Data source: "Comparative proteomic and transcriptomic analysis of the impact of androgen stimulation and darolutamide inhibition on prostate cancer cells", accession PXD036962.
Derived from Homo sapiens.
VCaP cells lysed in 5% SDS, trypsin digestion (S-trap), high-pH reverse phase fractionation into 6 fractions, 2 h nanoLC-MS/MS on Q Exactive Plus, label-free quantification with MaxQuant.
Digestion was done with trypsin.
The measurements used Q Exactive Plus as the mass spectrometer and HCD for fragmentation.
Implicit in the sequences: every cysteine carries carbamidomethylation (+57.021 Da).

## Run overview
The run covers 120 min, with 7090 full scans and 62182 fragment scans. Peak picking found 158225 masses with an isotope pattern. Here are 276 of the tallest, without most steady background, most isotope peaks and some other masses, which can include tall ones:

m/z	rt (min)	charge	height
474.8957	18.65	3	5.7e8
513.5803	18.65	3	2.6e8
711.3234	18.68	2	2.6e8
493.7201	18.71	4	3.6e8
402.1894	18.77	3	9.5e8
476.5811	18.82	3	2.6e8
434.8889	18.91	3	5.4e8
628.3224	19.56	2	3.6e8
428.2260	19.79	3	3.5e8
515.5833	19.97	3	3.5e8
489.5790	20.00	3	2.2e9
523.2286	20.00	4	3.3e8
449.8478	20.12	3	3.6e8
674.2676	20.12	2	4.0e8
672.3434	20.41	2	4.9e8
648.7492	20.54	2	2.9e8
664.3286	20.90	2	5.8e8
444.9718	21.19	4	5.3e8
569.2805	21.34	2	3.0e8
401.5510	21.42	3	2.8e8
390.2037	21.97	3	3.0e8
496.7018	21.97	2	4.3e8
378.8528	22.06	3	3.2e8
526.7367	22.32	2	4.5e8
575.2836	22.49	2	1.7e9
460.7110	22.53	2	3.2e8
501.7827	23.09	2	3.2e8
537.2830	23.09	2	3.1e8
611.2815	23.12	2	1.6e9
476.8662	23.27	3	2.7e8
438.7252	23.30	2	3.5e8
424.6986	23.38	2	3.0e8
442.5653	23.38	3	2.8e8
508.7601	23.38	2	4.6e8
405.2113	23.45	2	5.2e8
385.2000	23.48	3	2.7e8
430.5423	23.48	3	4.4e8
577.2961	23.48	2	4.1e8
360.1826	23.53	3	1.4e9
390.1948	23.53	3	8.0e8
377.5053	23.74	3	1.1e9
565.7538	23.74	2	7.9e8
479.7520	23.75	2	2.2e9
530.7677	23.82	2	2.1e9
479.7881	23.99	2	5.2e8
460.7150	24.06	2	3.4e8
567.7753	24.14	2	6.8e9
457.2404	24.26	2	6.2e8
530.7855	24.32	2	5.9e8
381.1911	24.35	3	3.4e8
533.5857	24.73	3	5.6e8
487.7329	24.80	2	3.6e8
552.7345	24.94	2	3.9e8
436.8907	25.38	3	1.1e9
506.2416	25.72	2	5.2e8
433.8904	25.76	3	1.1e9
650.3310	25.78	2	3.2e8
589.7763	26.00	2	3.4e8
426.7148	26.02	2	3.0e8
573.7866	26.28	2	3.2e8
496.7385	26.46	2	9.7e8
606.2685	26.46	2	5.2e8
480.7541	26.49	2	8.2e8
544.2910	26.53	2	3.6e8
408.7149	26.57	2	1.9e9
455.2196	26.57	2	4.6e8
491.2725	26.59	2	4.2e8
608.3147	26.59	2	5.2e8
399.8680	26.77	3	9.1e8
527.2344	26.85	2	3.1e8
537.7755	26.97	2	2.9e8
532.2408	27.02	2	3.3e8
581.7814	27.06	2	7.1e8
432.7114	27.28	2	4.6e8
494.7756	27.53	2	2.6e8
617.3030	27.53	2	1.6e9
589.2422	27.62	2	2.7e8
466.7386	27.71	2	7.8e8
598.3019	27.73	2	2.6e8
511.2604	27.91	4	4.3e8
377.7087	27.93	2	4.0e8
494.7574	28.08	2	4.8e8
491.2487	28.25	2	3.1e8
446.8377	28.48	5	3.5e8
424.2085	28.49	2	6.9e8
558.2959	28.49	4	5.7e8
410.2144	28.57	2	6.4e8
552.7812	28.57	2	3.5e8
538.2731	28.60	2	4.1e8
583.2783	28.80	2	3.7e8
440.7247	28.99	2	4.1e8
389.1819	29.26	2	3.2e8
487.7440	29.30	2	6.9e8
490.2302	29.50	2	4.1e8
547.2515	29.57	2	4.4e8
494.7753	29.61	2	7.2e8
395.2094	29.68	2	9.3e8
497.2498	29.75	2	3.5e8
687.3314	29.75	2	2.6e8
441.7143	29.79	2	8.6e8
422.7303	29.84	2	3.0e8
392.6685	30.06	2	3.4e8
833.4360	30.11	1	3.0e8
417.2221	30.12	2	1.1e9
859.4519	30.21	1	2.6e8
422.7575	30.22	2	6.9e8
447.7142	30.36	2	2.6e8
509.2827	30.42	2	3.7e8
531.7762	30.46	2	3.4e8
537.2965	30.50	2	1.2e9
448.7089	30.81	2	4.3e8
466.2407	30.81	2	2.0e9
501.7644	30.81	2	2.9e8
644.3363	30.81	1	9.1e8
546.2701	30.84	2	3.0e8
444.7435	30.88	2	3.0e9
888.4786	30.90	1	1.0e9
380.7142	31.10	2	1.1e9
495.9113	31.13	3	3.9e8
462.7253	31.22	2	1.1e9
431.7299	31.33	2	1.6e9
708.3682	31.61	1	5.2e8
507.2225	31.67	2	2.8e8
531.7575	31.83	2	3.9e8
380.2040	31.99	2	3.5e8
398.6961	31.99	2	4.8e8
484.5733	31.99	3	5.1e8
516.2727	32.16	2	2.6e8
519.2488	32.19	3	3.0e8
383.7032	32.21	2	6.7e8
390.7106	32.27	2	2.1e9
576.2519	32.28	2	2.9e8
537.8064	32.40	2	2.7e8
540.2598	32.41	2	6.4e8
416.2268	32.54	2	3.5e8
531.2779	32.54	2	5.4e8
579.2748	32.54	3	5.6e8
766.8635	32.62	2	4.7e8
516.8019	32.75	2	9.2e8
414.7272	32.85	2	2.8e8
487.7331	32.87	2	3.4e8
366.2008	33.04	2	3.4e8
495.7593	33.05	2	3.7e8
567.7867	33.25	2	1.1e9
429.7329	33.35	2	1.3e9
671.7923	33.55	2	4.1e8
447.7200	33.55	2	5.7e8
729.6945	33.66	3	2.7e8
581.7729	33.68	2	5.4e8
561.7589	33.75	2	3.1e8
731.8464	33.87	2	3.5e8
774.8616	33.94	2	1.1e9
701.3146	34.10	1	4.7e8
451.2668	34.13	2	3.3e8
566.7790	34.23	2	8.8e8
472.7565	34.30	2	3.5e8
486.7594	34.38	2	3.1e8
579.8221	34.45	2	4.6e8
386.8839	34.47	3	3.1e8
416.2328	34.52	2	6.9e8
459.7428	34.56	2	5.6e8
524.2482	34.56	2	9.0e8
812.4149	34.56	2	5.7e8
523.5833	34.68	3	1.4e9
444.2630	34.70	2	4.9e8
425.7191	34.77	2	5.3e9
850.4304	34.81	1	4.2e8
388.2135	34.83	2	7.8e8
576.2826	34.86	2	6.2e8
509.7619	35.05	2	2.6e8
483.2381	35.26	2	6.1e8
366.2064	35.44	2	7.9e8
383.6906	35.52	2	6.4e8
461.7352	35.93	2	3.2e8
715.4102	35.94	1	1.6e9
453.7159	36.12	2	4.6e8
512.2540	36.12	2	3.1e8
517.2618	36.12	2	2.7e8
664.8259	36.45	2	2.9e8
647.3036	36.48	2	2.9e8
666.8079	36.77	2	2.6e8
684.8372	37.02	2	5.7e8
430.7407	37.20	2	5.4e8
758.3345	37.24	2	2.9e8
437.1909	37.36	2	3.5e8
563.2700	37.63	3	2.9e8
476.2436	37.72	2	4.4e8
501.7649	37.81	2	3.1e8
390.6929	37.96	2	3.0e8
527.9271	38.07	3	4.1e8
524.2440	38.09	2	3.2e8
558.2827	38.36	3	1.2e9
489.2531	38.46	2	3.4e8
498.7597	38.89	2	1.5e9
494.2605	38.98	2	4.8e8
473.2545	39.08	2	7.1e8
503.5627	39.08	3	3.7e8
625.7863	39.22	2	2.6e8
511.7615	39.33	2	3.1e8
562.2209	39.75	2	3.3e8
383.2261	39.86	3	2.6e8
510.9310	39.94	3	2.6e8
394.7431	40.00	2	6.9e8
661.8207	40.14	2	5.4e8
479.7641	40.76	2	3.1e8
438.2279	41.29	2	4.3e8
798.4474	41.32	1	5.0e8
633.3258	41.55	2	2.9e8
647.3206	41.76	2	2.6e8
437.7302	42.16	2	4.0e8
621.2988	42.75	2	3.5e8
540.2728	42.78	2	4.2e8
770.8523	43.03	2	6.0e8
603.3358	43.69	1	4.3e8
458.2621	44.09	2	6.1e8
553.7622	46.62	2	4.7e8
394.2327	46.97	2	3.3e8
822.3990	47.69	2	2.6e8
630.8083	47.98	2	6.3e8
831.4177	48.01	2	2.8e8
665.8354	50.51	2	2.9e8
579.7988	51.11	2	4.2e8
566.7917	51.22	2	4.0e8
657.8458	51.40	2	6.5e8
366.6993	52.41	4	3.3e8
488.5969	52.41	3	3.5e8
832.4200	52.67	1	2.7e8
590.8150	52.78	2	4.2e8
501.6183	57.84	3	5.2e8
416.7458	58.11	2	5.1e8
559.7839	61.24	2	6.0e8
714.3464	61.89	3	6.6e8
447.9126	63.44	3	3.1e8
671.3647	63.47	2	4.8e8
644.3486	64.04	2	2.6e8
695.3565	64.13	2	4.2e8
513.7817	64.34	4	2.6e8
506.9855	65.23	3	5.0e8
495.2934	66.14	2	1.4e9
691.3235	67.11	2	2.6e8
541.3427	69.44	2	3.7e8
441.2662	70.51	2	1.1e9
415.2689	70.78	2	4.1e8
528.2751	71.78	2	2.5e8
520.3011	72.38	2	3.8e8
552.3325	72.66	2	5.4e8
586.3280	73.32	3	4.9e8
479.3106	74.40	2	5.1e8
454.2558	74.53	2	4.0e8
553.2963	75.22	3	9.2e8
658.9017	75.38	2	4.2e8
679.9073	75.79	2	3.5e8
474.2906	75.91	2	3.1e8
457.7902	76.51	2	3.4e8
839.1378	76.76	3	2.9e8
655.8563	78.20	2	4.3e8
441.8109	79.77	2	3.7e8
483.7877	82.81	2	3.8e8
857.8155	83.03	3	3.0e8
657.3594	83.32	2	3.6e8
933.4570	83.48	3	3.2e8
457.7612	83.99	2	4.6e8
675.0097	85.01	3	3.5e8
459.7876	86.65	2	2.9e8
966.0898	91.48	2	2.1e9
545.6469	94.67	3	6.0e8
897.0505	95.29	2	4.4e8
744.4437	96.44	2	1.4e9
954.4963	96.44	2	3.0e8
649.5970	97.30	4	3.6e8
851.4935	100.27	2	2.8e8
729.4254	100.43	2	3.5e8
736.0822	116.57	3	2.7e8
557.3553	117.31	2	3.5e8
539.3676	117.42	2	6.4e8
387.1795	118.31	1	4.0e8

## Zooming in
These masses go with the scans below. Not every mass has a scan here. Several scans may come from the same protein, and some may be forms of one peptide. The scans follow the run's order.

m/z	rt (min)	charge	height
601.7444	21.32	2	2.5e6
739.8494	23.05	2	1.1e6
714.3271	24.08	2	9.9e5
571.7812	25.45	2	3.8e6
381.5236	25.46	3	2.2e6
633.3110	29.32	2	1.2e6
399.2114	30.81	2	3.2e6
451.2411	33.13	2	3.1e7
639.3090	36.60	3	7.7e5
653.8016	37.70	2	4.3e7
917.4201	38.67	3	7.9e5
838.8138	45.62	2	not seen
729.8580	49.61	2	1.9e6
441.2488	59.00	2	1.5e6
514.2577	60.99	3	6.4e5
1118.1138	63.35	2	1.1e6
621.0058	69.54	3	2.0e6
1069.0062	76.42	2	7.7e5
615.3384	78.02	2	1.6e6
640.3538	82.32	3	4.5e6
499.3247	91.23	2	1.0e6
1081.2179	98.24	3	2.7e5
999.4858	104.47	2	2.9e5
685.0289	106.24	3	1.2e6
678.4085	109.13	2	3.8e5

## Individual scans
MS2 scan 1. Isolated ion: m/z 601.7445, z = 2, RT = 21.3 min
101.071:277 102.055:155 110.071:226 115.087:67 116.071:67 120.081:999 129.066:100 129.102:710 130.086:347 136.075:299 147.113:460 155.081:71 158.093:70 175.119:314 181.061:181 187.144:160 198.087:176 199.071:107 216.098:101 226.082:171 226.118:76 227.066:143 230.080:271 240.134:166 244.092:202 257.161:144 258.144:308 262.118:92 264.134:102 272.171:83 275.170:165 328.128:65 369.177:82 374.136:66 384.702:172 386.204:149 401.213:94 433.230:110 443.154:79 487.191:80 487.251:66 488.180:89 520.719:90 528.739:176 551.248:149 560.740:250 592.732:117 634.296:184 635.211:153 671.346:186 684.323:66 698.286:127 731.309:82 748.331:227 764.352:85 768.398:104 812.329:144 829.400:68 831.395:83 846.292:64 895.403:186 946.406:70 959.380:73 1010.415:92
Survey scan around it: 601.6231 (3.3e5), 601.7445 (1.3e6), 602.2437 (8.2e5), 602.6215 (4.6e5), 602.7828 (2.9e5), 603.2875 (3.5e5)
Putative IDs:
1. QDFNM(+15.99)M(+15.99)EQK (0.99)
Source protein: Alpha-adducin (ADD1, P35611)
Peak labels: {"a1": 101.071, "immonium E": 102.055, "immonium F": 120.081, "y1-H2O": 129.102, "y1-NH3": 130.086, "y1": 147.113, "a2": 216.098, "b2-H2O": 226.082, "b2-NH3": 227.066, "b2": 244.092, "y2-H2O": 257.161, "y2-NH3": 258.144, "int FN": 262.118, "y2": 275.170, "b3-NH3": 374.136, "y3-H2O": 386.204, "b4-H2O": 487.191, "y4-CH4SO": 487.251, "b4-NH3": 488.180, "y4": 551.248, "parent-H2O^2": 592.732, "b5-NH3": 635.211, "y5": 698.286, "y6-CH4SO": 748.331, "y6": 812.329, "y7": 959.380}

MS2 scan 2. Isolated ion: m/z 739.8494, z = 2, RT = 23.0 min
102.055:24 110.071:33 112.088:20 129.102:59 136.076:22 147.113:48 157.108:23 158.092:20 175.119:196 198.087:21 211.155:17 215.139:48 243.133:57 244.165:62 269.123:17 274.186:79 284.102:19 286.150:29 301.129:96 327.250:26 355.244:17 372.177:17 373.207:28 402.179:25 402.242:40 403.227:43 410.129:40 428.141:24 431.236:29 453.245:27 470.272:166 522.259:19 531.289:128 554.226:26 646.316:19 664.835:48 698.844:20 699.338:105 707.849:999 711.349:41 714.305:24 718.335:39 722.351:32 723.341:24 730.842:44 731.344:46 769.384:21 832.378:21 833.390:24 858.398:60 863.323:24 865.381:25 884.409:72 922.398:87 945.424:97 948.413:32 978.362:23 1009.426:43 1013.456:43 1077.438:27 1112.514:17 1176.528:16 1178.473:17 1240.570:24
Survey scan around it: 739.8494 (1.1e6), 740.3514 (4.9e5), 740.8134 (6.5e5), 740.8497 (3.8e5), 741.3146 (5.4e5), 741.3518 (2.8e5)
Putative IDs:
1. RVVDSM(+15.99)EDEVQR (0.99)
Source protein: Phenylalanine--tRNA ligase alpha subunit (FARSA, Q9Y285)
Peak labels: {"immonium E": 102.055, "immonium R-NH3": 112.088, "y1-H2O": 157.108, "y1-NH3": 158.092, "y1": 175.119, "y2-NH3": 286.150, "a3": 327.250, "b3": 355.244, "y3": 402.242, "b4-NH3": 453.245, "b4": 470.272, "y4": 531.289, "y9-NH3^2": 554.226, "y5": 646.316, "parent-CH4SO^2": 707.849, "parent-H2O^2": 730.842, "parent-NH3^2": 731.344, "b7-CH4SO": 769.384, "b7": 833.390, "y7-CH4SO": 858.398, "b8-CH4SO": 884.409, "y7": 922.398, "y8-CH4SO": 945.424, "b8": 948.413, "y8": 1009.426, "b9-CH4SO": 1013.456, "b9": 1077.438, "b10": 1176.528}

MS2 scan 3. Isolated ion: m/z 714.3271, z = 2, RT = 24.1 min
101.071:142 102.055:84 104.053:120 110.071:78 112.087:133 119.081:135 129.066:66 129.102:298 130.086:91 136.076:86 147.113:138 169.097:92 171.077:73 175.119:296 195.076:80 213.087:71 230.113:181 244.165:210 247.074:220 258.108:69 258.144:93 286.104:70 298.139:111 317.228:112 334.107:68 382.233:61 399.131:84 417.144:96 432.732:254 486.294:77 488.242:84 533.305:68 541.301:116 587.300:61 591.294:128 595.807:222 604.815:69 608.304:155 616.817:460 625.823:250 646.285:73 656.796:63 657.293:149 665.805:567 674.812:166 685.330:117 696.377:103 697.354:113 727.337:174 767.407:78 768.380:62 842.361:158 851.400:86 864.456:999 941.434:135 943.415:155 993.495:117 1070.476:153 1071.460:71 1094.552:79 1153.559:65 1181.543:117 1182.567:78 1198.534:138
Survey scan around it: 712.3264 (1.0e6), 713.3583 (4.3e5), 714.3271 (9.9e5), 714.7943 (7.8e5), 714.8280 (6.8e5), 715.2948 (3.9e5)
Putative IDs:
1. TQQEVDSQSYSR (0.90)
Source protein: Coiled-coil and C2 domain-containing protein 2A (CC2D2A, Q9P2K1)
Peak labels: {"immonium Q": 101.071, "immonium E": 102.055, "immonium R-NH3": 112.087, "immonium Y": 136.076, "y1": 175.119, "b2-NH3": 213.087, "b2": 230.113, "y6": 727.337, "y7": 842.361, "y8": 941.434, "y9": 1070.476, "y10": 1198.534}

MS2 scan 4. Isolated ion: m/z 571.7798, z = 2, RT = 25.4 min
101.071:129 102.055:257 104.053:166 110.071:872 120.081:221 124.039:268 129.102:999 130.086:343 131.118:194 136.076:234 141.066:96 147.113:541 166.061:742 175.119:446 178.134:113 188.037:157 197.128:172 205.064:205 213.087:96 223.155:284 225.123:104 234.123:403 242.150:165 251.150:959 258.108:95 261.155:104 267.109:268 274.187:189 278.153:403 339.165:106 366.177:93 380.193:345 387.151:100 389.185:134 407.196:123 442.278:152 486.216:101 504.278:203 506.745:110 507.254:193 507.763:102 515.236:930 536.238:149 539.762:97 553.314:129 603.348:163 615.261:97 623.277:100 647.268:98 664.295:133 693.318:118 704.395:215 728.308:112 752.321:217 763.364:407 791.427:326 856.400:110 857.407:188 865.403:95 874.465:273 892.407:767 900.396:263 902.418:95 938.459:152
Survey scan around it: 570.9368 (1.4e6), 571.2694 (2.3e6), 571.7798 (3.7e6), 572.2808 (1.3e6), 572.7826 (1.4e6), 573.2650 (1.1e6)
Putative IDs:
1. IHEVQEEMK (0.99)
Source protein: Ubiquitin conjugation factor E4 B (UBE4B, O95155)
Peak labels: {"immonium Q": 101.071, "immonium E": 102.055, "immonium M": 104.053, "immonium H": 110.071, "y1-H2O": 129.102, "y1-NH3": 130.086, "y1": 147.113, "a2": 223.155, "b2": 251.150, "int QE": 258.108, "int HE": 267.109, "y2": 278.153, "int HEV": 366.177, "b3": 380.193, "int QEE": 387.151, "y3-H2O": 389.185, "y3": 407.196, "int EVQE": 486.216, "y8^2": 515.236, "y4": 536.238, "y5-NH3": 647.268, "y5": 664.295, "y6": 763.364, "b7": 865.403, "y7": 892.407}

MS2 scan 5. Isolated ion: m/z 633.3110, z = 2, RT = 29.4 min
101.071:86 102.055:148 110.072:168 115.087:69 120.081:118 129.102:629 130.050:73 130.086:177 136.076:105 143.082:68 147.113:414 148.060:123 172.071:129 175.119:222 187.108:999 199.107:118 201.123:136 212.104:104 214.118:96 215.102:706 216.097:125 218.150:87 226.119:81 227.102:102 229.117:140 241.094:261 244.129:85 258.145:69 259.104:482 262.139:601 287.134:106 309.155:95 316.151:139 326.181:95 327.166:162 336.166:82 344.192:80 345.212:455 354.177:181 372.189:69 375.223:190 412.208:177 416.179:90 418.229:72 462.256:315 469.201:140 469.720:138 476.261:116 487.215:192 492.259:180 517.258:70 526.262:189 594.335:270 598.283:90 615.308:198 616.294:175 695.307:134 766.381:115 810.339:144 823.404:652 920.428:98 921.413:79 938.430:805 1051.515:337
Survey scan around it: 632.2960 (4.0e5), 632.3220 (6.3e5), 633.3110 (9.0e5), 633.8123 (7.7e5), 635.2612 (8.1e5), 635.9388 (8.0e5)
Putative IDs:
1. DVIDGGDQYRK (0.99)
Source protein: Mitochondrial ribonuclease P catalytic subunit (PRORP, O15091)
Peak labels: {"immonium Q": 101.071, "y1-H2O": 129.102, "y1-NH3": 130.086, "immonium Y": 136.076, "y1": 147.113, "a2": 187.108, "int ID-CO": 201.123, "b2": 215.102, "int ID": 229.117, "y7^2": 412.208, "y8^2": 469.720, "y9-H2O^2": 517.258, "y9^2": 526.262, "y4": 594.335, "y6": 766.381, "y7": 823.404, "y8-H2O": 920.428, "y8-NH3": 921.413, "y8": 938.430, "y9": 1051.515}

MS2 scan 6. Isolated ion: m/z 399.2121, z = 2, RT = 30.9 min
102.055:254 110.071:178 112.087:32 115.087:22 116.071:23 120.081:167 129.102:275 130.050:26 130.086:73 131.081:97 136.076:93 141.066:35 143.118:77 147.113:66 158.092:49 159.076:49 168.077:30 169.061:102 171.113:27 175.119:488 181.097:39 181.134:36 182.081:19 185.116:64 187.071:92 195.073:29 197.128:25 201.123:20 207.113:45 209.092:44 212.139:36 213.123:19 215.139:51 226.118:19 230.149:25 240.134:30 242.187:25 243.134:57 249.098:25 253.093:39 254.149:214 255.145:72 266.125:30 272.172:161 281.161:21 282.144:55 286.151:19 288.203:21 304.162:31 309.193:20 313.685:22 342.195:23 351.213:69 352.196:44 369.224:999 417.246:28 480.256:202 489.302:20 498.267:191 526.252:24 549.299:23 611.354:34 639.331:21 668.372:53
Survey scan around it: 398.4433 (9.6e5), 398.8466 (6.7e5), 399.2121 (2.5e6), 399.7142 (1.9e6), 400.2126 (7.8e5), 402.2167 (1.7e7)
Putative IDs:
1. EGIEPPR (0.99)
Source protein: mRNA (2'-O-methyladenosine-N(6)-)-methyltransferase (PCIF1, Q9H4Z3)
Peak labels: {"a1": 102.055, "immonium R-NH3": 112.087, "int GI-CO": 143.118, "y1-NH3": 158.092, "a2": 159.076, "b2-H2O": 169.061, "int GI": 171.113, "y1": 175.119, "b2": 187.071, "int IE-CO": 215.139, "int IE": 243.134, "y2-NH3": 255.145, "y2": 272.172, "b3-H2O": 282.144, "y3-H2O": 351.213, "y3-NH3": 352.196, "y3": 369.224, "y4-H2O": 480.256, "y4": 498.267, "b5": 526.252, "y5": 611.354, "y6": 668.372}

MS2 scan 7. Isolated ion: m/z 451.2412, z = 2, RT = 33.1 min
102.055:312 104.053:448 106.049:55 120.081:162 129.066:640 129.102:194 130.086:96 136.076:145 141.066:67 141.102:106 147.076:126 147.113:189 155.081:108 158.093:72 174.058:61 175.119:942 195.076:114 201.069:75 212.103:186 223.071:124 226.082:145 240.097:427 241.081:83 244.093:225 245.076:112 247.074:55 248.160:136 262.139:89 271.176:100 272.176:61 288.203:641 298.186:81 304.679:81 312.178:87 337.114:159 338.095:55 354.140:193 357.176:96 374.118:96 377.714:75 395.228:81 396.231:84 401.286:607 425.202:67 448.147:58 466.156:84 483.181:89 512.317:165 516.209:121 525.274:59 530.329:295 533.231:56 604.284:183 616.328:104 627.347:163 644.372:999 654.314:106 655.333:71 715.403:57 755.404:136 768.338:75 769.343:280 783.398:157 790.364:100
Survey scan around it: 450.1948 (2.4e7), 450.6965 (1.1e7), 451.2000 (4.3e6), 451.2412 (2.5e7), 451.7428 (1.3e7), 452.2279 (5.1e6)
Putative IDs:
1. EQNELIR (0.99)
Source protein: RUN and FYVE domain-containing protein 1 (RUFY1, Q96T51)
Peak labels: {"a1": 102.055, "y1-NH3": 158.093, "y1": 175.119, "int NE-H2O": 226.082, "b2-H2O": 240.097, "b2-NH3": 241.081, "int NE": 244.093, "y2-NH3": 271.176, "y2": 288.203, "b3-H2O": 354.140, "int NEL": 357.176, "y6-H2O^2": 377.714, "y3": 401.286, "b4-H2O": 483.181, "y4-H2O": 512.317, "y4": 530.329, "y5-NH3": 627.347, "y5": 644.372, "y6-NH3": 755.404}

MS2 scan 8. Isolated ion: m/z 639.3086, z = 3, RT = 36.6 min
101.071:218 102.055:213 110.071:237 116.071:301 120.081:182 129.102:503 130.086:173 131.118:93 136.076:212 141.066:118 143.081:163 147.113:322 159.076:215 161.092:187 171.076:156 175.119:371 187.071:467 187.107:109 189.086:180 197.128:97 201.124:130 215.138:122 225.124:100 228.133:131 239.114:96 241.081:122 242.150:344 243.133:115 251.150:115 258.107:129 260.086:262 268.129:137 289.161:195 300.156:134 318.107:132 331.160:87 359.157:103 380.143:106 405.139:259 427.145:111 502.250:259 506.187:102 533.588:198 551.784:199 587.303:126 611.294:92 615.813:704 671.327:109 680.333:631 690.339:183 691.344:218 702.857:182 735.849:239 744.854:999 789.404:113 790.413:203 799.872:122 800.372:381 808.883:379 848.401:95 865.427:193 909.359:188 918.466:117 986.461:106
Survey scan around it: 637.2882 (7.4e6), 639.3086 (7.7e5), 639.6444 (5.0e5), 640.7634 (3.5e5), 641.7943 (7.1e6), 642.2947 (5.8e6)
Putative IDs:
1. GELQEEGAVGGAAEETGRR (0.99)
Source protein: Pecanex-like protein 3 (PCNX3, Q9H6A9)
Peak labels: {"immonium Q": 101.071, "immonium E": 102.055, "int AA": 143.081, "a2": 159.076, "y1": 175.119, "b2": 187.071, "int EL-CO": 215.138, "int EL-H2O": 225.124, "int GAV": 228.133, "int LQ": 242.150, "int EL": 243.133, "int QE": 258.107, "b3": 300.156, "y10^2": 502.250, "y11^2": 551.784, "y12^2": 587.303, "y13^2": 615.813, "y14-H2O^2": 671.327, "y14^2": 680.333, "y15-H2O^2": 735.849, "y15^2": 744.854, "y16-H2O^2": 799.872, "y16-NH3^2": 800.372, "y16^2": 808.883, "y17^2": 865.427, "y10-NH3": 986.461}

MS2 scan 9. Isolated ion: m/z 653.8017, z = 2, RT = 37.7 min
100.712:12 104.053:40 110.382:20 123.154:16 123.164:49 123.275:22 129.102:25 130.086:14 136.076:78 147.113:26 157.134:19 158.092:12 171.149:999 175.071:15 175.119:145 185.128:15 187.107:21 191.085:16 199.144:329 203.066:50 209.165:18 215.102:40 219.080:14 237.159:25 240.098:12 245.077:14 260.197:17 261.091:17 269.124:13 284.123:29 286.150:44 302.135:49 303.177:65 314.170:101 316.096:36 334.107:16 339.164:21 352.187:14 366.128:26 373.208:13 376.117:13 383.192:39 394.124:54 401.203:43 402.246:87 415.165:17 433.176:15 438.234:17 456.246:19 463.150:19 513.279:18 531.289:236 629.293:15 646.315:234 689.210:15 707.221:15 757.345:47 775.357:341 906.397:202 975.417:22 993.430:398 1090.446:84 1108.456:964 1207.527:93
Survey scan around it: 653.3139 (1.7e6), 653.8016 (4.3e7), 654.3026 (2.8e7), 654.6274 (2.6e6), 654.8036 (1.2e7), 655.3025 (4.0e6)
Relative to scan 2, the neutral mass is about 172.10 Da lighter. Shared peaks include scan 2's y1, y3, y4 and y5.
Putative IDs:
1. VVDSMEDEVQR (0.99)
Source protein: Phenylalanine--tRNA ligase alpha subunit (FARSA, Q9Y285)
Peak labels: {"immonium M": 104.053, "y1-NH3": 158.092, "a2": 171.149, "int DS-CO": 175.071, "y1": 175.119, "int VD-CO": 187.107, "int SM-CO": 191.085, "b2": 199.144, "int DS": 203.066, "int VD": 215.102, "int SM": 219.080, "int ED": 245.077, "int ME": 261.091, "int VDS-H2O": 284.123, "y2-NH3": 286.150, "int VDS": 302.135, "y2": 303.177, "b3": 314.170, "int DSM-H2O": 316.096, "int DSM": 334.107, "a4": 373.208, "int MED": 376.117, "b4-H2O": 383.192, "b4": 401.203, "y3": 402.246, "int VDSM": 433.176, "int DSME": 463.150, "y4-H2O": 513.279, "y4": 531.289, "y5-NH3": 629.293, "y5": 646.315, "y6-H2O": 757.345, "y6": 775.357, "y7": 906.397, "y8-H2O": 975.417, "y8": 993.430, "y9-H2O": 1090.446, "y9": 1108.456, "y10": 1207.527}

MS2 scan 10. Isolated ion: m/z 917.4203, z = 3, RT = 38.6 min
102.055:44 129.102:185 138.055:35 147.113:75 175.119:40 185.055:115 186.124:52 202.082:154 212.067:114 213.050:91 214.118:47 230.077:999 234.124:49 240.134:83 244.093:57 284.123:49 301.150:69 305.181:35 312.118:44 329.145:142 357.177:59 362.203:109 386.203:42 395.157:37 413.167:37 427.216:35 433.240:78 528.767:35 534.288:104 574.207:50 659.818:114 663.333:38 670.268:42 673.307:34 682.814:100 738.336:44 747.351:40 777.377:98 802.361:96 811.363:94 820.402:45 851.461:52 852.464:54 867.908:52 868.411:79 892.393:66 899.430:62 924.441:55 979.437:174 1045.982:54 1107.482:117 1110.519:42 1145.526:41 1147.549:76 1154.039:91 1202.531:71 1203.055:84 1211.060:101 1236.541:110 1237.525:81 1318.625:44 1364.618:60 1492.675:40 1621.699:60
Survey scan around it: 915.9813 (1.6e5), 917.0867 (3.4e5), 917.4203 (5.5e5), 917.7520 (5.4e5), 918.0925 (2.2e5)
Putative IDs:
1. DNVNSENELIEQKEQSDNETAGGTK picked at isotope +1 (0.99)
Source protein: Ubiquitin carboxyl-terminal hydrolase 9Y (USP9Y, O00507)
Peak labels: {"immonium E": 102.055, "y1-H2O": 129.102, "y1": 147.113, "int NV-CO": 186.124, "a2": 202.082, "b2-H2O": 212.067, "b2-NH3": 213.050, "int NV": 214.118, "b2": 230.077, "int EN": 244.093, "a3": 301.150, "y3": 305.181, "b3-NH3": 312.118, "b3": 329.145, "int NEL": 357.177, "y4": 362.203, "int EQK": 386.203, "y5": 433.240, "y6": 534.288, "y7": 663.333, "y13^2": 682.814, "y14-NH3^2": 738.336, "y8": 777.377, "y15-H2O^2": 802.361, "y15^2": 811.363, "y16^2": 867.908, "y16^2+i": 868.411, "y9": 892.393, "y17^2": 924.441, "y10": 979.437, "y19^2": 1045.982, "y11": 1107.482, "y20^2": 1110.519, "y21-NH3^2": 1145.526, "y21^2": 1154.039, "y22-NH3^2": 1202.531, "y22^2": 1211.060, "y12": 1236.541, "y13": 1364.618, "y14": 1492.675, "y15": 1621.699}

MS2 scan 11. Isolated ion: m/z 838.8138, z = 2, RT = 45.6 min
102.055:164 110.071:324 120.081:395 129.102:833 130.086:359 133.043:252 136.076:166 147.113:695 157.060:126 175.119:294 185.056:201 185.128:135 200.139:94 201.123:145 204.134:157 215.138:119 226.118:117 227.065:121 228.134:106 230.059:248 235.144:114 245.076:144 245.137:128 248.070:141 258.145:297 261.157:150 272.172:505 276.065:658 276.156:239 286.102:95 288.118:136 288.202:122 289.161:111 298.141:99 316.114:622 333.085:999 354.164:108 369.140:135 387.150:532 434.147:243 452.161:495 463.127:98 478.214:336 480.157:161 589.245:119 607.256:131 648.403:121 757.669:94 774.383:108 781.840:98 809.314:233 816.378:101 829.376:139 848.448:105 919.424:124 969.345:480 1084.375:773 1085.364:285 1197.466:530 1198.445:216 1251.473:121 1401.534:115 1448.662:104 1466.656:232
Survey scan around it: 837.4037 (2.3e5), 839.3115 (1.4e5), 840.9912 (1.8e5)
Putative IDs:
1. CDGFLDCSDESDEK (0.90)
Source protein: Sortilin-related receptor (SORL1, Q92673)
Peak labels: {"immonium E": 102.055, "immonium F": 120.081, "y1-H2O": 129.102, "y1-NH3": 130.086, "a1": 133.043, "y1": 147.113, "int DE-H2O": 227.065, "int DE": 245.076, "a2": 248.070, "y2-H2O": 258.145, "int FL": 261.157, "b2": 276.065, "y2": 276.156, "b3": 333.085, "a4": 452.161, "y4": 478.214, "b4": 480.157, "y5-H2O": 589.245, "y5": 607.256, "y7": 809.314, "y8": 969.345, "y9": 1084.375, "y10": 1197.466, "y12": 1401.534}

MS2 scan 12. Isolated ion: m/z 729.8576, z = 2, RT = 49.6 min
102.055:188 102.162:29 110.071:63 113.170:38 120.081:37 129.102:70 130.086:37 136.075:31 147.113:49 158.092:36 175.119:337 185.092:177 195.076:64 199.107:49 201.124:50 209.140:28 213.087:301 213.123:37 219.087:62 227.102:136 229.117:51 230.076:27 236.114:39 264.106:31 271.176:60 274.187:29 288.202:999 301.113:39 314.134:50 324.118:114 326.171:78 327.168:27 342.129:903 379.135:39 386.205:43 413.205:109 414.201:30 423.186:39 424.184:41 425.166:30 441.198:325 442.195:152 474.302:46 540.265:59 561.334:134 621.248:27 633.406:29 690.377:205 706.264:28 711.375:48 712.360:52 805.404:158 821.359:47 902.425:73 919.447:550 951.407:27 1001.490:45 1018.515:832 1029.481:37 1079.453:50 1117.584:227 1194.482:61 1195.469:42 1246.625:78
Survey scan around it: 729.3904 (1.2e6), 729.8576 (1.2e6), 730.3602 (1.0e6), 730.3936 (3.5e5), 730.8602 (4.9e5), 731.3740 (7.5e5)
Putative IDs:
1. DPEVVNDESSLVR (0.99)
Source protein: Beta-secretase 2 (BACE2, Q9Y5Z0)
Peak labels: {"immonium E": 102.055, "y1-NH3": 158.092, "y1": 175.119, "a2": 185.092, "b2-H2O": 195.076, "int PE-CO": 199.107, "int SL": 201.124, "b2": 213.087, "int PE": 227.102, "int EV": 229.117, "int ND": 230.076, "y2": 274.187, "a3": 314.134, "b3-H2O": 324.118, "int PEV": 326.171, "b3": 342.129, "a4": 413.205, "b4-H2O": 423.186, "b4": 441.198, "y4": 474.302, "b5": 540.265, "y5": 561.334, "y6": 690.377, "y7": 805.404, "y8-NH3": 902.425, "y8": 919.447, "y9-NH3": 1001.490, "y9": 1018.515, "y10": 1117.584, "y11": 1246.625}

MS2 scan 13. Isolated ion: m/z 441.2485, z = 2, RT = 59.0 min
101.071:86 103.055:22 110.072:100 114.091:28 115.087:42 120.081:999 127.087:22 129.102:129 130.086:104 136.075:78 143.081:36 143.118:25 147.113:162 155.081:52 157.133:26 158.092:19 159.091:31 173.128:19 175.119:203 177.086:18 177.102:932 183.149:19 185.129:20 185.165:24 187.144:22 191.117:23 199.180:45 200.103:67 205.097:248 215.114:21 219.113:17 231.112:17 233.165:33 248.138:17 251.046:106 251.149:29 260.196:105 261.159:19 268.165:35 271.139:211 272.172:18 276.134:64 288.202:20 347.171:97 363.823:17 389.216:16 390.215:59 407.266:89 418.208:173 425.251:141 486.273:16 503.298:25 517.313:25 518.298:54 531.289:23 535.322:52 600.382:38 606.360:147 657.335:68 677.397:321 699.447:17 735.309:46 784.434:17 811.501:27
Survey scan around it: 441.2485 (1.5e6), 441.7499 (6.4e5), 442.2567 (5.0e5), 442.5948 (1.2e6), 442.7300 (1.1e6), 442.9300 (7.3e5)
Putative IDs:
1. GFAAQFIK (0.99)
Source protein: CCR4-NOT transcription complex subunit 1 (CNOT1, A5YKK6)
Peak labels: {"immonium Q": 101.071, "int AA-CO": 115.087, "immonium F": 120.081, "y1-H2O": 129.102, "y1-NH3": 130.086, "int AA": 143.081, "y1": 147.113, "a2": 177.102, "int FA-CO": 191.117, "int AQ": 200.103, "b2": 205.097, "int FA": 219.113, "int FI-CO": 233.165, "a3": 248.138, "y2": 260.196, "int FI": 261.159, "y4^2": 268.165, "int AAQ": 271.139, "b3": 276.134, "b4": 347.171, "int QFI": 389.216, "y3": 407.266, "int FAAQ": 418.208, "y4-H2O": 517.313, "y4-NH3": 518.298, "y4": 535.322, "y5": 606.360, "y6": 677.397}

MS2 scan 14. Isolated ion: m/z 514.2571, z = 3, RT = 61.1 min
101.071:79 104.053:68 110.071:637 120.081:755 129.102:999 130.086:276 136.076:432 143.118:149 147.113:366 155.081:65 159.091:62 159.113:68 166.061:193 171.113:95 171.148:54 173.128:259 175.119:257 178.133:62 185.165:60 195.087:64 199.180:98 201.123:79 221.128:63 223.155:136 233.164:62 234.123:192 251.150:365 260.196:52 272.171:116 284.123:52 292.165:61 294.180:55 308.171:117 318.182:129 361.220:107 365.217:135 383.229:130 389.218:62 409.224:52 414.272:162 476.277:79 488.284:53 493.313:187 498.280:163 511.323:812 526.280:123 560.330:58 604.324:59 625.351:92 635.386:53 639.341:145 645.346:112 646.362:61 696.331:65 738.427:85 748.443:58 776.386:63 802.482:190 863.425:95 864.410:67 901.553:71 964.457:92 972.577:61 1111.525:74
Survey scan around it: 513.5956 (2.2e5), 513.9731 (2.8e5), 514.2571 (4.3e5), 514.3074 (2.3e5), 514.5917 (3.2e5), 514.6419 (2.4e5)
Putative IDs:
1. KDSVFTSMFHSVR (0.99)
Source protein: Unhealthy ribosome biogenesis protein 2 homolog (URB2, Q14146)
Peak labels: {"immonium M": 104.053, "immonium H": 110.071, "immonium F": 120.081, "y1": 175.119, "y3": 361.220, "y4": 498.280, "y5": 645.346, "y6": 776.386, "y7": 863.425, "y8": 964.457, "y9": 1111.525}

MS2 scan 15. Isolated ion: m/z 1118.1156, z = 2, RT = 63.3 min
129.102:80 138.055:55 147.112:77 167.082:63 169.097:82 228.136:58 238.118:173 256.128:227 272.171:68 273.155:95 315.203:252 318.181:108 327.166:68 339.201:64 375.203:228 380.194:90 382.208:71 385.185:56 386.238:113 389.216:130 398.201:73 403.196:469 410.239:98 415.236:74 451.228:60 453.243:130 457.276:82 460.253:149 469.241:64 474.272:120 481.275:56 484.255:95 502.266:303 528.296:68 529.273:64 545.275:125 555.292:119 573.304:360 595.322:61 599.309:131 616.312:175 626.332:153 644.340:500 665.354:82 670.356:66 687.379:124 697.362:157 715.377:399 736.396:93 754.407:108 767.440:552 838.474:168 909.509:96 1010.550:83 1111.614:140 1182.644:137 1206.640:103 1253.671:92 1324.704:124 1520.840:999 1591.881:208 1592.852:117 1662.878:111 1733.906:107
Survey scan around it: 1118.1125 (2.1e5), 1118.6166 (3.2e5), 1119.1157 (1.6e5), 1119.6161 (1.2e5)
Putative IDs:
1. PSAFVAAAPVAAATTAAPAAAAAPAK (0.99)
Source protein: Large ribosomal subunit protein uL10 (RPLP0, P05388)
Peak labels: {"y1-H2O": 129.102, "y1": 147.112, "b2-H2O": 167.082, "int AP": 169.097, "a3": 228.136, "b3-H2O": 238.118, "b3": 256.128, "y3": 315.203, "int AFV": 318.181, "int AAPV": 339.201, "a4": 375.203, "int PAAAA": 382.208, "b4-H2O": 385.185, "y4": 386.238, "int AFVA": 389.216, "b4": 403.196, "int PVAAA": 410.239, "int PAAAAA": 453.243, "y5": 457.276, "a5": 474.272, "b5-H2O": 484.255, "b5": 502.266, "b6-H2O": 555.292, "b6": 573.304, "b7-H2O": 626.332, "b7": 644.340, "a8": 687.379, "b8-H2O": 697.362, "b8": 715.377, "y9": 767.440, "y10": 838.474, "y11": 909.509, "y12": 1010.550, "y13": 1111.614, "y14": 1182.644, "y15": 1253.671, "y16": 1324.704, "y18": 1520.840, "y19": 1591.881}

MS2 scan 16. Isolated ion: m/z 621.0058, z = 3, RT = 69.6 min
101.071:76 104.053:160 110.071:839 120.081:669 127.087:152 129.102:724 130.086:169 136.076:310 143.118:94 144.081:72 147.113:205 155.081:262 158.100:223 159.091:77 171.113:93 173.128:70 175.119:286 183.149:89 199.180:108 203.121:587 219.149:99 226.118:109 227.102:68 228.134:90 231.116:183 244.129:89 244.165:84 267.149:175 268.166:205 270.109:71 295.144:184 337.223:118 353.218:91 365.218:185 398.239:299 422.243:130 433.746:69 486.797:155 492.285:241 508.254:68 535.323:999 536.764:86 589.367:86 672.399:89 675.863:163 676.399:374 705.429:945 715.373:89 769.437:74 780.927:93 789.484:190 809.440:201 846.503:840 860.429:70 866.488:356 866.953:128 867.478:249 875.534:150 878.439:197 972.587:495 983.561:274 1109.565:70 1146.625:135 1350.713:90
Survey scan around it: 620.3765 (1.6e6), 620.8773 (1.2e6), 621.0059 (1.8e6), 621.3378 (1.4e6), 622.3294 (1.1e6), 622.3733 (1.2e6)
Putative IDs:
1. KDGPLGFYHGLSSTLLR (0.99)
Source protein: Mitochondrial ornithine transporter 1 (SLC25A15, Q9Y619)
Peak labels: {"immonium H": 110.071, "immonium F": 120.081, "immonium Y": 136.076, "y1": 175.119, "b2-H2O": 226.118, "b2-NH3": 227.102, "b2": 244.129, "int GPL": 268.166, "int DGP": 270.109, "y9^2": 492.285, "b9^2": 508.254, "b10^2": 536.764, "y5": 589.367, "y12^2": 675.863, "y6": 676.399, "b7": 715.373, "y14^2": 780.927, "y7": 789.484, "y15^2": 809.440, "y8": 846.503, "b8-H2O": 860.429, "y16^2": 866.953, "b8": 878.439, "y9": 983.561, "y10": 1146.625, "y12": 1350.713}

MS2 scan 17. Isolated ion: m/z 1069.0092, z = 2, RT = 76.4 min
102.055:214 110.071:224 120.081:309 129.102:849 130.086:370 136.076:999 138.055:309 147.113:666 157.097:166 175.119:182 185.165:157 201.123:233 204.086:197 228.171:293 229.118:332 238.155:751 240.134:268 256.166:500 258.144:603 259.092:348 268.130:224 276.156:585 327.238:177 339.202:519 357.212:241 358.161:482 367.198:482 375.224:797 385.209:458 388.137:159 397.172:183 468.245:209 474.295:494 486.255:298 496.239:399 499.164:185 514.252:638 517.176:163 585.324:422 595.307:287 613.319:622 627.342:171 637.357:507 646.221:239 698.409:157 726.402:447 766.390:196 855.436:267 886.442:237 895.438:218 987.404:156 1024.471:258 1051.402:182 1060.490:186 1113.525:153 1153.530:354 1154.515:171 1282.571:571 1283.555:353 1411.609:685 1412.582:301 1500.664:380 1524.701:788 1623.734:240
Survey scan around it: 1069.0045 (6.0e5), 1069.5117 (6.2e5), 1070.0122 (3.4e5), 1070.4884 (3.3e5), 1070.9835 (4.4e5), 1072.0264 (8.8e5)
Putative IDs:
1. (+27.99)-KVEEVLEEEEEEYVVEK (0.90)
Source protein: Chromobox protein homolog 1 (CBX1, P83916)
Peak labels: {"immonium E": 102.055, "a1": 129.102, "y1-NH3": 130.086, "immonium Y": 136.076, "y1": 147.113, "b1": 157.097, "int VE-CO": 201.123, "a2": 228.171, "int VE": 229.118, "b2-H2O": 238.155, "b2": 256.166, "y2-H2O": 258.144, "int EE": 259.092, "y2": 276.156, "a3": 357.212, "int VEE": 358.161, "b3-H2O": 367.198, "y3": 375.224, "b3": 385.209, "int EEE": 388.137, "y4": 474.295, "a4": 486.255, "b4-H2O": 496.239, "b4": 514.252, "int EEEE": 517.176, "a5": 585.324, "b5-H2O": 595.307, "b5": 613.319, "y5": 637.357, "a6": 698.409, "b6": 726.402, "y6": 766.390, "b7": 855.436, "y7": 895.438, "y8": 1024.471, "parent-NH3^2": 1060.490, "b9": 1113.525, "y9": 1153.530, "y10": 1282.571, "y11": 1411.609, "b12": 1500.664, "y12": 1524.701}

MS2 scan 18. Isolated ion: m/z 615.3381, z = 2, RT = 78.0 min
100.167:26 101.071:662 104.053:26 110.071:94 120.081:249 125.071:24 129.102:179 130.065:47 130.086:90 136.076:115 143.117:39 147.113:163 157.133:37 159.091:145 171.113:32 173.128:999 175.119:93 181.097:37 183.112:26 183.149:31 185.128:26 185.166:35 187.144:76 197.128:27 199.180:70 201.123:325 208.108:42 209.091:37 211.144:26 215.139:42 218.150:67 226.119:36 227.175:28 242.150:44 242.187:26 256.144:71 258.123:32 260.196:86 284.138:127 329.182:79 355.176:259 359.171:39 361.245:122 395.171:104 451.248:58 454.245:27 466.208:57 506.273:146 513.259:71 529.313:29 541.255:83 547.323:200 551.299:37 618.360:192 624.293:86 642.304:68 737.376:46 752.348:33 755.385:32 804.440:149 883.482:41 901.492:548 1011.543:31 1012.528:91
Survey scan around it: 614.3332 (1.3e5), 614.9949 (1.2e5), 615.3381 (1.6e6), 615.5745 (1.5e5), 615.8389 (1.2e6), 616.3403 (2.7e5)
Putative IDs:
1. SLQPWAWTLK (0.99)
Source protein: Voltage-gated chloride channel TMC4 (TMC4, Q7Z404)
Peak labels: {"immonium Q": 101.071, "y1-H2O": 129.102, "y1-NH3": 130.086, "y1": 147.113, "immonium W": 159.091, "a2": 173.128, "b2-H2O": 183.112, "int TL-CO": 187.144, "int TL-H2O": 197.128, "b2": 201.123, "int TL": 215.139, "int QP": 226.119, "int LQ": 242.150, "y2-H2O": 242.187, "int PW-CO": 256.144, "int WA": 258.123, "y2": 260.196, "int PW": 284.138, "b3": 329.182, "int PWA": 355.176, "int AWT": 359.171, "y3": 361.245, "y7^2": 451.248, "y8-H2O^2": 506.273, "y4-H2O": 529.313, "int PWAW": 541.255, "y4": 547.323, "y5": 618.360, "int PWAWT": 642.304, "int PWAWTL": 755.385, "y6": 804.440, "y7-H2O": 883.482, "y7": 901.492, "y8-H2O": 1011.543, "y8-NH3": 1012.528}

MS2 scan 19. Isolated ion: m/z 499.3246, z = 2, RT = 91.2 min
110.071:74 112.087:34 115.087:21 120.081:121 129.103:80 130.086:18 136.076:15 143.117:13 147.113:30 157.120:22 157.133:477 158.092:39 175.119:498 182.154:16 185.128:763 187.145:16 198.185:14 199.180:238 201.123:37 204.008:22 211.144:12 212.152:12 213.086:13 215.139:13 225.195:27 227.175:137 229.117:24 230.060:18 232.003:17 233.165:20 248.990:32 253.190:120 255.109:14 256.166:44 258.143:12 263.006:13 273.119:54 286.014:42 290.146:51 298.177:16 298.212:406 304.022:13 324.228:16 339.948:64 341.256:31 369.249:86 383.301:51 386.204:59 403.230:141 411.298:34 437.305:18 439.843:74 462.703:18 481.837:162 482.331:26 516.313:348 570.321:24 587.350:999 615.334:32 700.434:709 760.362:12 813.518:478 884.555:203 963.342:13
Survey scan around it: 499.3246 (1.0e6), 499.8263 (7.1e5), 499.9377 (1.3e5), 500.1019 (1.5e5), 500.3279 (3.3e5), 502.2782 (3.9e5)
Putative IDs:
1. LALLALLDR (0.99)
Source protein: Pecanex-like protein 3 (PCNX3, Q9H6A9)
Peak labels: {"immonium R-NH3": 112.087, "a2": 157.133, "y1-NH3": 158.092, "y1": 175.119, "b2": 185.128, "int LL-CO": 199.180, "int LD-CO": 201.123, "int LL": 227.175, "int LD": 229.117, "y2-NH3": 273.119, "y2": 290.146, "b3": 298.212, "int ALLA": 369.249, "a4": 383.301, "y3-NH3": 386.204, "y3": 403.230, "b4": 411.298, "b5": 482.331, "y4": 516.313, "y5-NH3": 570.321, "y5": 587.350, "y6": 700.434, "y7": 813.518, "y8": 884.555}

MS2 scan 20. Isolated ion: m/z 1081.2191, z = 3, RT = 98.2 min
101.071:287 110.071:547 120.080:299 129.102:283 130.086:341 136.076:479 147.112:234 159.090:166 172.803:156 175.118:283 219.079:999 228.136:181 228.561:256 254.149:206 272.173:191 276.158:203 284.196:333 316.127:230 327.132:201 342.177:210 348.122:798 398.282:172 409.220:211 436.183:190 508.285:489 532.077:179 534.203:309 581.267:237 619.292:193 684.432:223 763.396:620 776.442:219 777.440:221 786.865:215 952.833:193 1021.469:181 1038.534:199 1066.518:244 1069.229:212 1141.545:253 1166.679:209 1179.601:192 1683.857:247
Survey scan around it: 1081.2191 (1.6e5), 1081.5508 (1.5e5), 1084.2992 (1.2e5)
Putative IDs:
1. M(+15.99)AEWIQQNNILSIVLQDSLHQPQYVEK picked at isotope +1 (0.80)
Source protein: Ubiquitin carboxyl-terminal hydrolase 9Y (USP9Y, O00507), if the peptide is right
Peak labels: {"immonium Q": 101.071, "immonium H": 110.071, "y1-H2O": 129.102, "y1-NH3": 130.086, "immonium Y": 136.076, "y1": 147.112, "immonium W": 159.090, "b2": 219.079, "int NI": 228.136, "y2": 276.158, "int EW": 316.127, "int NNI": 342.177, "b3": 348.122, "b4": 534.203, "y6": 763.396, "y14": 1683.857}

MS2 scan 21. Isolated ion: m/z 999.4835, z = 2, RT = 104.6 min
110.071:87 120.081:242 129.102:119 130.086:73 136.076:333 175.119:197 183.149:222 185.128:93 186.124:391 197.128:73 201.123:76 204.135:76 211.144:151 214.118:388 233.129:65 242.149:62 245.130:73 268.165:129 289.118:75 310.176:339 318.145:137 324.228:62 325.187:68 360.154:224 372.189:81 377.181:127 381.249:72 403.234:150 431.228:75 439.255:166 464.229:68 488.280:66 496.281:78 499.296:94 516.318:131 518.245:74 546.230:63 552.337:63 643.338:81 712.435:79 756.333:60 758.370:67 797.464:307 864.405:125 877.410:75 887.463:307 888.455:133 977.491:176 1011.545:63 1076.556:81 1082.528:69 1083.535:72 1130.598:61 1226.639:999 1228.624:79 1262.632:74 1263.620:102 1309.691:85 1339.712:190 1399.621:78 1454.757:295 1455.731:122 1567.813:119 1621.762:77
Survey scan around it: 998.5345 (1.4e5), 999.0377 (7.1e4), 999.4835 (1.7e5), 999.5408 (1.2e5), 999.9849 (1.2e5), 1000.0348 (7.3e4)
Putative IDs:
1. NVYPFDWVIMNMVQNK (0.90)
Source protein: Dedicator of cytokinesis protein 1 (DOCK1, Q14185)
Peak labels: {"immonium F": 120.081, "y1-H2O": 129.102, "y1-NH3": 130.086, "immonium Y": 136.076, "a2": 186.124, "b2": 214.118, "b3-NH3": 360.154, "y3-NH3": 372.189, "b3": 377.181, "y4": 488.280, "int PFDW": 546.230, "y7": 864.405, "y8": 977.491, "y9": 1076.556, "y10": 1262.632}
Looks chimeric with: YGPLLDLPELPFPELER (2+, m/z 999.53): y1 175.119, b3 318.145, b4 431.228, y5 643.338, y7 887.463, y10 1226.639, y12 1454.757

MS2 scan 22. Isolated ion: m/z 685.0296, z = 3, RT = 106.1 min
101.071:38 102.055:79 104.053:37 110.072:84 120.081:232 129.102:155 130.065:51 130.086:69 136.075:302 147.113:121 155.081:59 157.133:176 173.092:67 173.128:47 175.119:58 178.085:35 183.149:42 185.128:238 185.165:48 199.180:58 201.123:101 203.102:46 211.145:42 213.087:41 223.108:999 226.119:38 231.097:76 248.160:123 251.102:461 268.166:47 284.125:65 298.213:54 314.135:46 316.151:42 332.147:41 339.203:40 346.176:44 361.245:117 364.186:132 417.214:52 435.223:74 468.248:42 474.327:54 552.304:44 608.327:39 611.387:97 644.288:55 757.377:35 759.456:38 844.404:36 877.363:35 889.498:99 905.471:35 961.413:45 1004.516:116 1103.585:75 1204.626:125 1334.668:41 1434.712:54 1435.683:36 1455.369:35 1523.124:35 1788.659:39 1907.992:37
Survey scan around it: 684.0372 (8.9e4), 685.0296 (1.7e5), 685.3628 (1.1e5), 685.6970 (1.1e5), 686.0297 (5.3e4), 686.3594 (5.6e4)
Putative IDs:
1. SYLALATETVDMFHILTK (0.99)
Source protein: Ubiquitin conjugation factor E4 B (UBE4B, O95155)
Peak labels: {"immonium E": 102.055, "immonium M": 104.053, "immonium H": 110.072, "immonium F": 120.081, "y1-H2O": 129.102, "y1-NH3": 130.086, "immonium Y": 136.075, "y1": 147.113, "int AT-H2O": 155.081, "int LA-CO": 157.133, "int AT": 173.092, "int TV-CO": 173.128, "int LA": 185.128, "int TV": 201.123, "int TE-CO": 203.102, "int TE-H2O": 213.087, "a2": 223.108, "int TE": 231.097, "y2": 248.160, "b2": 251.102, "int LAL": 298.213, "int TET-H2O": 314.135, "int TVD": 316.151, "int TET": 332.147, "b3-H2O": 346.176, "y3": 361.245, "b3": 364.186, "b4-H2O": 417.214, "b4": 435.223, "y4": 474.327, "y9^2": 552.304, "y5": 611.387, "y7": 889.498, "y8": 1004.516, "y9": 1103.585, "y10": 1204.626, "y12": 1434.712}

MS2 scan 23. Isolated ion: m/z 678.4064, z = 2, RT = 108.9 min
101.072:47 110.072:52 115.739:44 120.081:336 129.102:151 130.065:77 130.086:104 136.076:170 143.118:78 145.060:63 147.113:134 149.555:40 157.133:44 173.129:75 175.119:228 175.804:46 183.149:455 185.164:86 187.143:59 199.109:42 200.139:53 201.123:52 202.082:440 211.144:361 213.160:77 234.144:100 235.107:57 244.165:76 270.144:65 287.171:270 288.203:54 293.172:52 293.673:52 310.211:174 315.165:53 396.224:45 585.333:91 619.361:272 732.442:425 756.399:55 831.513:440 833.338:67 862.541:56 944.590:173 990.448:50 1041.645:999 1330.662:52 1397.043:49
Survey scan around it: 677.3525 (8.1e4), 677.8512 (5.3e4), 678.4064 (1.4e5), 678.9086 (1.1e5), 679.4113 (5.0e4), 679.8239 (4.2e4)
Putative IDs:
1. SGGLPLVLSMLIR (0.99)
Source protein: Ubiquitin carboxyl-terminal hydrolase 9Y (USP9Y, O00507)
Peak labels: {"b2": 145.060, "int LS-CO": 173.129, "y1": 175.119, "int LP-CO": 183.149, "int LV-CO": 185.164, "int LS": 201.123, "b3": 202.082, "int LP": 211.144, "int LV": 213.160, "a4": 287.171, "y2": 288.203, "int PLV": 310.211, "b4": 315.165, "y5": 619.361, "y6": 732.442, "y7": 831.513, "y8": 944.590, "y9": 1041.645}

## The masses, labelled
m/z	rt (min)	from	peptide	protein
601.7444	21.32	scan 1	QDFNM(+15.99)M(+15.99)EQK	ADD1
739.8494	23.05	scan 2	RVVDSM(+15.99)EDEVQR	FARSA
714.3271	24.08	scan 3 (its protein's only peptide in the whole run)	TQQEVDSQSYSR	CC2D2A (rests on one peptide)
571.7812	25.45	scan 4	IHEVQEEMK	UBE4B
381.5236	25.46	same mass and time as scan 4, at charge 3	IHEVQEEMK	UBE4B
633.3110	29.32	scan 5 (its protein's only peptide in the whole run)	DVIDGGDQYRK	PRORP (rests on one peptide)
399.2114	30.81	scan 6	EGIEPPR	PCIF1
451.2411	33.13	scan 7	EQNELIR	RUFY1
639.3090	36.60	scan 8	GELQEEGAVGGAAEETGRR	PCNX3
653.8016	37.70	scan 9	VVDSMEDEVQR	FARSA
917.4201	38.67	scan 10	DNVNSENELIEQKEQSDNETAGGTK picked at isotope +1	USP9Y
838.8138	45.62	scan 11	CDGFLDCSDESDEK	SORL1
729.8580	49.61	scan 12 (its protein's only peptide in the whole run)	DPEVVNDESSLVR	BACE2 (rests on one peptide)
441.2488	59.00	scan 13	GFAAQFIK	CNOT1
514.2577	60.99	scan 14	KDSVFTSMFHSVR	URB2
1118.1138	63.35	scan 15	PSAFVAAAPVAAATTAAPAAAAAPAK	RPLP0
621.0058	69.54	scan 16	KDGPLGFYHGLSSTLLR	SLC25A15
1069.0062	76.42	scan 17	(+27.99)-KVEEVLEEEEEEYVVEK	CBX1
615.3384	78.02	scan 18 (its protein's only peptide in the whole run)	SLQPWAWTLK	TMC4 (rests on one peptide)
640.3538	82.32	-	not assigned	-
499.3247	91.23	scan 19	LALLALLDR	PCNX3
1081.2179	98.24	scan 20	M(+15.99)AEWIQQNNILSIVLQDSLHQPQYVEK picked at isotope +1 (uncertain)	USP9Y, if the peptide is right
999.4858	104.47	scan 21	NVYPFDWVIMNMVQNK	DOCK1
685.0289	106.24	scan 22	SYLALATETVDMFHILTK	UBE4B
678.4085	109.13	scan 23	SGGLPLVLSMLIR	USP9Y

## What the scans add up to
- Scans 2 and 9: 2 peptides of Phenylalanine--tRNA ligase alpha subunit (FARSA, Q9Y285). These scans cover residues 127-138 of its 508 residues.
- Scans 4 and 22: 2 peptides of Ubiquitin conjugation factor E4 B (UBE4B, O95155). These scans cover residues 1048-1056 and 1085-1102 of its 1302 residues.
- Scans 8 and 19: 2 peptides of Pecanex-like protein 3 (PCNX3, Q9H6A9). These scans cover residues 558-576 and 778-786 of its 2034 residues.
- Scans 10 and 23: 2 peptides of Ubiquitin carboxyl-terminal hydrolase 9Y (USP9Y, O00507). These scans cover residues 1121-1133 and 1840-1864 of its 2555 residues. Scan 20 may belong here too.